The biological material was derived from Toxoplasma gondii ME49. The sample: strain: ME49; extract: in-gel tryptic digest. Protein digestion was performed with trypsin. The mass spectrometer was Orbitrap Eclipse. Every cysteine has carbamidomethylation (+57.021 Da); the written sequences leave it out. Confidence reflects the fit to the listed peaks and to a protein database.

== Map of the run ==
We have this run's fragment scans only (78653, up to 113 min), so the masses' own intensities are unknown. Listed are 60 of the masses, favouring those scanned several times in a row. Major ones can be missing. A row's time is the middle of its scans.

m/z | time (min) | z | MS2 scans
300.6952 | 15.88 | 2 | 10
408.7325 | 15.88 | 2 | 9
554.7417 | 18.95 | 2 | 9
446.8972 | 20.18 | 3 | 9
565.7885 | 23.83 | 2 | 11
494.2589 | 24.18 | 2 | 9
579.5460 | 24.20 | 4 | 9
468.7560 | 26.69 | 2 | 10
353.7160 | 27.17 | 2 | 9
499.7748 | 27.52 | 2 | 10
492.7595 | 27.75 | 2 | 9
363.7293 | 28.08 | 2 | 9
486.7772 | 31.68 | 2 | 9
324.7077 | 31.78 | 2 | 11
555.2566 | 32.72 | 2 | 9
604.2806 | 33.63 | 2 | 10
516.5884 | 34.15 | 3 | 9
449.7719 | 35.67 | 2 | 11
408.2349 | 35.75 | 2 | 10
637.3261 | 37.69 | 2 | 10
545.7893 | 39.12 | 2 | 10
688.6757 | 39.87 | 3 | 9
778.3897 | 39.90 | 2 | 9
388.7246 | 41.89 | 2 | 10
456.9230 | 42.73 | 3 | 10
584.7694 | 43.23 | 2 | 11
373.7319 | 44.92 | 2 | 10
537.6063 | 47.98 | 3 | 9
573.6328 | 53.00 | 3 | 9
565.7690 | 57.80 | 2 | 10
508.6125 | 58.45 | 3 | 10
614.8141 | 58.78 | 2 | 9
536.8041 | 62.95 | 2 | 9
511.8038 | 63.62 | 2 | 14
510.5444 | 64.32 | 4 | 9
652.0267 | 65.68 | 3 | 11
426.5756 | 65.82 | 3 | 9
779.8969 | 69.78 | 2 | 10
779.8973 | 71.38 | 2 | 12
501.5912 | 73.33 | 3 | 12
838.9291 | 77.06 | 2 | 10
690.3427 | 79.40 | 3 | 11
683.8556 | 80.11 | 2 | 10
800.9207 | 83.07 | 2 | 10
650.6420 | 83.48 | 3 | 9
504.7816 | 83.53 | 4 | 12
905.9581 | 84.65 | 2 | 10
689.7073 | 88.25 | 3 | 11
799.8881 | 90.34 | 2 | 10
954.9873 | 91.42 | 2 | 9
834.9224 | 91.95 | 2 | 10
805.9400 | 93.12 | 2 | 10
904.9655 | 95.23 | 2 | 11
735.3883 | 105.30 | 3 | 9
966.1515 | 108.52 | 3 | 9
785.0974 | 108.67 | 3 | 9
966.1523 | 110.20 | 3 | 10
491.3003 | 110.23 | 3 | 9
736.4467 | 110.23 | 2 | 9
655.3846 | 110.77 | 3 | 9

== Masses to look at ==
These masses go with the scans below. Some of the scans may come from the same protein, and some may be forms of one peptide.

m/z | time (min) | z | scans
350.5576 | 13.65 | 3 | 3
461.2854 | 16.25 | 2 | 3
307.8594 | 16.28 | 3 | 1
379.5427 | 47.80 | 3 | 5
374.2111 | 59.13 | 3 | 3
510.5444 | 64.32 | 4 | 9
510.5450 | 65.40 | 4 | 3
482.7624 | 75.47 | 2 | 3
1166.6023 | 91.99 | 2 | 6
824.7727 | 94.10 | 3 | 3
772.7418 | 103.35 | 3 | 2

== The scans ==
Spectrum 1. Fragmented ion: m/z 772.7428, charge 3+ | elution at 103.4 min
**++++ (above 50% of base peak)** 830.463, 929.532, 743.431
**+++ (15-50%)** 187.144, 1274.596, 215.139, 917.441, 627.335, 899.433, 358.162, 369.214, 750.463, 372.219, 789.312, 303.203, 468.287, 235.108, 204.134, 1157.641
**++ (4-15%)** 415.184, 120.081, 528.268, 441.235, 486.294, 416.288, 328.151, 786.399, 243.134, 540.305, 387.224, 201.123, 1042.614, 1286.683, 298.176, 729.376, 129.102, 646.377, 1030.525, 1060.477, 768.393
Annotation: 204.13 y2, 303.20 y3, 416.29 y4, 646.38 y6, 743.43 y7, 372.22 y7(2+), 830.46 y8, 929.53 y9, 1042.61 y10, 1157.64 y11, 1286.68 y12, 215.14 b2, 387.22 b4, 486.29 b5, 729.38 b7, 786.40 b8, 917.44 b9, 1030.53 b10, 1274.60 b12, 129.10 y1-H2O, 298.18 b3-H2O, 369.21 b4-H2O, 468.29 b5-H2O, 768.39 b8-H2O, 899.43 b9-H2O, 187.14 a2, 243.13 internal-LE, 328.15 internal-PTE, 358.16 internal-LED, 415.18 internal-SPTE, 441.24 internal-PTEI, 540.31 internal-PTEIV
Interpretation: TLTAVQDGMLEDIVSPTEIVGK
Reliability: near certain
Competing matches: none in contention
Source protein: 40S ribosomal protein S7 (RPS7, A0A125YZ19)

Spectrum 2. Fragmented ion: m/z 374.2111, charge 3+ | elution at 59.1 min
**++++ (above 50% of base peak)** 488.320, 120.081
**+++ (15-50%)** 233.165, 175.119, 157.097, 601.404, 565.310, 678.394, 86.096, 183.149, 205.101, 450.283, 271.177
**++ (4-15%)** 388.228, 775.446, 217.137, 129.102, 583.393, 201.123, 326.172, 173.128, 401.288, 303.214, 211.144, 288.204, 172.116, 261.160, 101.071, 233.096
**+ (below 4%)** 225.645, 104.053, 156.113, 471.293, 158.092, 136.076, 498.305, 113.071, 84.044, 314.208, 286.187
Annotation: 175.12 y1, 303.21 y2, 450.28 y3, 225.65 y3(2+), 565.31 y4, 678.39 y5, 775.45 y6, 388.23 y6(2+), 233.10 b2, 158.09 y1-NH3, 286.19 y2-NH3, 205.10 a2, 183.15 internal-LP-CO, 211.14 internal-LP, 326.17 internal-PLD, 86.10 L/I immonium, 104.05 M immonium, 120.08 F immonium
Interpretation: TMLPLDFKR
Reliability: near certain
Competing matches: none in contention
Source protein: 40S ribosomal protein S7 (RPS7, A0A125YZ19)

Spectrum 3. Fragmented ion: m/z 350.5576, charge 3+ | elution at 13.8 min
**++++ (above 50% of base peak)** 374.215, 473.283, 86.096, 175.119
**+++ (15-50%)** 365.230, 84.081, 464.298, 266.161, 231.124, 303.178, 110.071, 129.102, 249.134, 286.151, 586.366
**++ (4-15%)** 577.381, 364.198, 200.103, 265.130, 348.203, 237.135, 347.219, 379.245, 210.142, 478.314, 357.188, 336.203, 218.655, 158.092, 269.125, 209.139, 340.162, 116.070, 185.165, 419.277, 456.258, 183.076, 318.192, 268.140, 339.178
Annotation: 175.12 y1, 303.18 y2, 374.22 y3, 473.28 y4, 586.37 y5, 266.16 b2, 365.23 b3, 464.30 b4, 577.38 b5, 158.09 y1-NH3, 286.15 y2-NH3, 357.19 y3-NH3, 456.26 y4-NH3, 249.13 b2-NH3, 347.22 b3-H2O, 348.20 b3-NH3, 200.10 internal-AQ, 209.14 internal-HV-CO, 237.14 internal-HV, 336.20 internal-HVV, 84.08 K-NH3 immonium, 86.10 L/I immonium, 110.07 H immonium
Interpretation: KHVVLVAQR
Reliability: near certain
Competing matches: none in contention
Source protein: 40S ribosomal protein S7 (RPS7, A0A125YZ19)

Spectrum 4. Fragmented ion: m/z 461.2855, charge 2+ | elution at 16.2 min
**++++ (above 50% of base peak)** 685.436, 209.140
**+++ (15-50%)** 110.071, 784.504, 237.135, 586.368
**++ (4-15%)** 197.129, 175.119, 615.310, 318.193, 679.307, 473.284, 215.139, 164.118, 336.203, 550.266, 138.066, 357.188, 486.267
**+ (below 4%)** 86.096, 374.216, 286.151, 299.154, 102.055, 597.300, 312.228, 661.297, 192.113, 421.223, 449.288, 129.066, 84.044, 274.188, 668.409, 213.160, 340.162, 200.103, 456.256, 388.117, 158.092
Against scan 3, this peptide measures about 128.09 Da lighter. Recurring here: scan 3's y1, y3, y4 and y5. Shifted by that mass: that scan's b3 to 237.14 (b2 here), b4 to 336.20 (b3 here), b5 to 449.29 (b4 here).
Annotation: 175.12 y1, 374.22 y3, 473.28 y4, 586.37 y5, 685.44 y6, 784.50 y7, 237.14 b2, 336.20 b3, 449.29 b4, 158.09 y1-NH3, 286.15 y2-NH3, 357.19 y3-NH3, 456.26 y4-NH3, 668.41 y6-NH3, 318.19 b3-H2O, 209.14 a2, 200.10 internal-AQ, 213.16 internal-VL, 312.23 internal-VVL, 84.04 Q-NH3 immonium, 86.10 L/I immonium, 110.07 H immonium
Interpretation: HVVLVAQR
Reliability: near certain
Competing matches: none in contention
Source protein: 40S ribosomal protein S7 (RPS7, A0A125YZ19)

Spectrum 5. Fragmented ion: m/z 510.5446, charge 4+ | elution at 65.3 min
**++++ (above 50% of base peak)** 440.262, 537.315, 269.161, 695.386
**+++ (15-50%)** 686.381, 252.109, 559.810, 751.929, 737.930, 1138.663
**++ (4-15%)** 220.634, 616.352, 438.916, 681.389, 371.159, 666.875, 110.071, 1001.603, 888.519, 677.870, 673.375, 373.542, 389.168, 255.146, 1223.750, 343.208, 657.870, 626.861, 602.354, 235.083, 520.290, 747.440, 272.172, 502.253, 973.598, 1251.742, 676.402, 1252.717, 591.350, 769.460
Annotation: -
Interpretation: unknown

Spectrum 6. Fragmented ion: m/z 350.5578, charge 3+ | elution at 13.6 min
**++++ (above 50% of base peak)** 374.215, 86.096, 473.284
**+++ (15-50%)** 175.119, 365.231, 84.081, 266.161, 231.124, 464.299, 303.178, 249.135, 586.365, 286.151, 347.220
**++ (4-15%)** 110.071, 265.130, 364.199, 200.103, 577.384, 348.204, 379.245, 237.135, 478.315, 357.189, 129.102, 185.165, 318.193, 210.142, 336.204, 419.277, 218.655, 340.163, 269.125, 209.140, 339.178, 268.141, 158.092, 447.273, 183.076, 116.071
The same precursor as scan 3 and at about the same time. Recurring here: scan 3's b3, b4, b5, y1, y2, y3, y4 and y5.
Annotation: 175.12 y1, 303.18 y2, 374.22 y3, 473.28 y4, 586.37 y5, 266.16 b2, 365.23 b3, 464.30 b4, 577.38 b5, 158.09 y1-NH3, 286.15 y2-NH3, 357.19 y3-NH3, 249.14 b2-NH3, 347.22 b3-H2O, 348.20 b3-NH3, 447.27 b4-NH3, 200.10 internal-AQ, 209.14 internal-HV-CO, 237.14 internal-HV, 336.20 internal-HVV, 84.08 K-NH3 immonium, 86.10 L/I immonium, 110.07 H immonium
Interpretation: KHVVLVAQR
Reliability: near certain
Competing matches: none in contention
Source protein: 40S ribosomal protein S7 (RPS7, A0A125YZ19)

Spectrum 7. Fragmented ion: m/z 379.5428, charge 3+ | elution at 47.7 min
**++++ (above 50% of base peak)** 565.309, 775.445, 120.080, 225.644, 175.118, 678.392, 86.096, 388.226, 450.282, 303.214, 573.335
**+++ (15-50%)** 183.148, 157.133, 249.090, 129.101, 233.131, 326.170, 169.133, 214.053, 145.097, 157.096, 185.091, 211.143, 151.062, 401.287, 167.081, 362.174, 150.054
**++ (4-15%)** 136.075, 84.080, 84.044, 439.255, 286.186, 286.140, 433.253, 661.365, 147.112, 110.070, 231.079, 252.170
Against scan 2, this peptide measures about 16.00 Da heavier. The peaks in common include that scan's y1, y2, y3, y3(2+), y4, y5, y6 and y6(2+). Shifted by that mass: that scan's b2 to 249.09.
Annotation: 175.12 y1, 303.21 y2, 450.28 y3, 225.64 y3(2+), 565.31 y4, 678.39 y5, 775.45 y6, 388.23 y6(2+), 249.09 b2, 362.17 b3, 286.19 y2-NH3, 433.25 y3-NH3, 661.37 y5-NH3, 185.09 b2-CH4SO, 231.08 b2-H2O, 183.15 internal-LP-CO, 211.14 internal-LP, 326.17 internal-PLD, 439.26 internal-LPLD, 84.08 K-NH3 immonium, 86.10 L/I immonium, 120.08 F immonium
Interpretation: TM(+15.99)LPLDFKR
Reliability: near certain
Competing matches: none in contention
Source protein: 40S ribosomal protein S7 (RPS7, A0A125YZ19)

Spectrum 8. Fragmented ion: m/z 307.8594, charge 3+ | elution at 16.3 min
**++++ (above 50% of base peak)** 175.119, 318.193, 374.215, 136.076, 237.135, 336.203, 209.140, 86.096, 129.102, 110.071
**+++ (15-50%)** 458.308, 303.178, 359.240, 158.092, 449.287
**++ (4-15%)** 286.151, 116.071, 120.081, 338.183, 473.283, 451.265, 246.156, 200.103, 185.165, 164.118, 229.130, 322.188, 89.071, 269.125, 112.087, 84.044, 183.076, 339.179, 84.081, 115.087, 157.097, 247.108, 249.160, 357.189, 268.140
The same neutral mass as scan 4, at another charge and at about the same time. Shared peaks include scan 4's b2, b3, b4, y1, y3 and y4.
Annotation: 175.12 y1, 303.18 y2, 374.22 y3, 473.28 y4, 237.14 b2, 336.20 b3, 449.29 b4, 158.09 y1-NH3, 286.15 y2-NH3, 357.19 y3-NH3, 318.19 b3-H2O, 209.14 a2, 200.10 internal-AQ, 84.04 Q-NH3 immonium, 86.10 L/I immonium, 110.07 H immonium, 112.09 R-NH3 immonium
Interpretation: HVVLVAQR
Reliability: near certain
Competing matches: none in contention
Source protein: 40S ribosomal protein S7 (RPS7, A0A125YZ19)

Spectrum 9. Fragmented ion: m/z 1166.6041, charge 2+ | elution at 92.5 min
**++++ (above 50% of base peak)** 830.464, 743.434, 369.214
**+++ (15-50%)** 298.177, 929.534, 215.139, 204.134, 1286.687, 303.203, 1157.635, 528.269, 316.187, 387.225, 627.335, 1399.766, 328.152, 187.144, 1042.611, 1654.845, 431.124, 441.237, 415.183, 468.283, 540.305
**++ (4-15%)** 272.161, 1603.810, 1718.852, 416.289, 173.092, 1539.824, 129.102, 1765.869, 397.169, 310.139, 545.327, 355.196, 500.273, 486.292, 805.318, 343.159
Against scan 1, the neutral mass is about 15.99 Da heavier. Shared peaks include that scan's y3, y4, y7, y8, y9, y10, y11 and y12.
Annotation: 204.13 y2, 303.20 y3, 416.29 y4, 545.33 y5, 743.43 y7, 830.46 y8, 929.53 y9, 1042.61 y10, 1157.64 y11, 1286.69 y12, 1399.77 y13, 1603.81 y15, 1718.85 y16, 215.14 b2, 316.19 b3, 387.23 b4, 486.29 b5, 129.10 y1-H2O, 1539.82 y15-CH4SO, 1654.85 y16-CH4SO, 298.18 b3-H2O, 369.21 b4-H2O, 468.28 b5-H2O, 187.14 a2, 173.09 internal-TA, 272.16 internal-TAV, 310.14 internal-PTE-H2O, 328.15 internal-PTE, 343.16 internal-VQD, 415.18 internal-SPTE, 441.24 internal-PTEI, 540.31 internal-PTEIV
Interpretation: TLTAVQDGM(+15.99)LEDIVSPTEIVGK
Reliability: near certain
Competing matches: none in contention
Source protein: 40S ribosomal protein S7 (RPS7, A0A125YZ19)

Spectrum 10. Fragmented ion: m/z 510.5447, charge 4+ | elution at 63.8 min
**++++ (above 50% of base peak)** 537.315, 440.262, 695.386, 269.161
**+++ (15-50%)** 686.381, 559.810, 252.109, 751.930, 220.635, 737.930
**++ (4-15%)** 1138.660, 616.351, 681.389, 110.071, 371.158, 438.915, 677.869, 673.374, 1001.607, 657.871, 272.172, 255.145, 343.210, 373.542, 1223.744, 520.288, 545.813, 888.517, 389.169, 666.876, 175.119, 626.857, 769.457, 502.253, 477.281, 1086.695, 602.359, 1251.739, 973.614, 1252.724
Annotation: -
Interpretation: not identified

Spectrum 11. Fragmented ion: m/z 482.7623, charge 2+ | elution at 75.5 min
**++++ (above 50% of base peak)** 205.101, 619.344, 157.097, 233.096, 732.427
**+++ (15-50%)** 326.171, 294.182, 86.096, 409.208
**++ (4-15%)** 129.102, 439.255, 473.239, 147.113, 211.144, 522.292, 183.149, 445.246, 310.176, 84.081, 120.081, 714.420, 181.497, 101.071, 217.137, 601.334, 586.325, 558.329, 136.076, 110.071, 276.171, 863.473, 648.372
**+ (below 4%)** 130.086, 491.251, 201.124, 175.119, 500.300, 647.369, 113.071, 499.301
Against scan 2, the neutral mass is about 156.10 Da lighter. Shared peaks include scan 2's b2. Moved by the same mass: that scan's y2 to 147.11 (y1 here), y3 to 294.18 (y2 here), y4 to 409.21 (y3 here), y5 to 522.29 (y4 here), y6 to 619.34 (y5 here).
Annotation: 147.11 y1, 294.18 y2, 409.21 y3, 522.29 y4, 619.34 y5, 310.18 y5(2+), 732.43 y6, 863.47 y7, 233.10 b2, 129.10 y1-H2O, 130.09 y1-NH3, 276.17 y2-H2O, 601.33 y5-H2O, 714.42 y6-H2O, 205.10 a2, 183.15 internal-LP-CO, 211.14 internal-LP, 326.17 internal-PLD, 439.26 internal-LPLD, 473.24 internal-PLDF, 84.08 K-NH3 immonium, 86.10 L/I immonium, 120.08 F immonium
Interpretation: TMLPLDFK
Reliability: near certain
Competing matches: none in contention
Source protein: 40S ribosomal protein S7 (RPS7, A0A125YZ19)

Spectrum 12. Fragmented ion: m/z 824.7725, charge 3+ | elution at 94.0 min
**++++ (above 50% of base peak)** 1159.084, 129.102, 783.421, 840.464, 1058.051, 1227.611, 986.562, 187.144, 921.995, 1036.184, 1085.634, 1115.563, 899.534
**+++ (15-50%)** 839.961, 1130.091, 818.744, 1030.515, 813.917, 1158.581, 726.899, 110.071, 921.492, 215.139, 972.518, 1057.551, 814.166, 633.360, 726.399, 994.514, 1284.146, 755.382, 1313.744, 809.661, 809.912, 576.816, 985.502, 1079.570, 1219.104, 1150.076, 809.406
Against scan 1, the neutral mass is about 156.09 Da heavier. Recurring here: that scan's b2 and b10. Shifted by that mass: scan 1's y7 to 899.53 (y8 here), y8 to 986.56 (y9 here), y9 to 1085.63 (y10 here), y11 to 1313.74 (y12 here).
Annotation: 899.53 y8, 986.56 y9, 1085.63 y10, 1313.74 y12, 215.14 b2, 1030.52 b10, 985.50 y18-NH3(2+), 187.14 a2
Interpretation: TLTAVQDGMLEDIVSPTEIVGKR
Reliability: very likely
Competing matches: none in contention
Source protein: 40S ribosomal protein S7 (RPS7, A0A125YZ19)

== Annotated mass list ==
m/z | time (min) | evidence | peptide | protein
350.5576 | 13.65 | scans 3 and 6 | KHVVLVAQR | RPS7
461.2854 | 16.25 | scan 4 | HVVLVAQR | RPS7
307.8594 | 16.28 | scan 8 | HVVLVAQR | RPS7
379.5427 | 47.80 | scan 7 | TM(+15.99)LPLDFKR | RPS7
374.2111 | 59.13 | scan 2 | TMLPLDFKR | RPS7
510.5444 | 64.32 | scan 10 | unknown | -
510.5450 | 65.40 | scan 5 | unknown | -
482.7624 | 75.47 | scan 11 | TMLPLDFK | RPS7
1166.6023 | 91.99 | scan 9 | TLTAVQDGM(+15.99)LEDIVSPTEIVGK | RPS7
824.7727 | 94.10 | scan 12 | TLTAVQDGMLEDIVSPTEIVGKR | RPS7
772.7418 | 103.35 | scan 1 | TLTAVQDGMLEDIVSPTEIVGK | RPS7

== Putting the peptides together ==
- Scans 1, 2, 3, 4, 6, 7, 8, 9, 11 and 12: 6 peptides of 40S ribosomal protein S7 (RPS7, A0A125YZ19). These scans cover residues 93-110 and 121-143 of its 196 residues.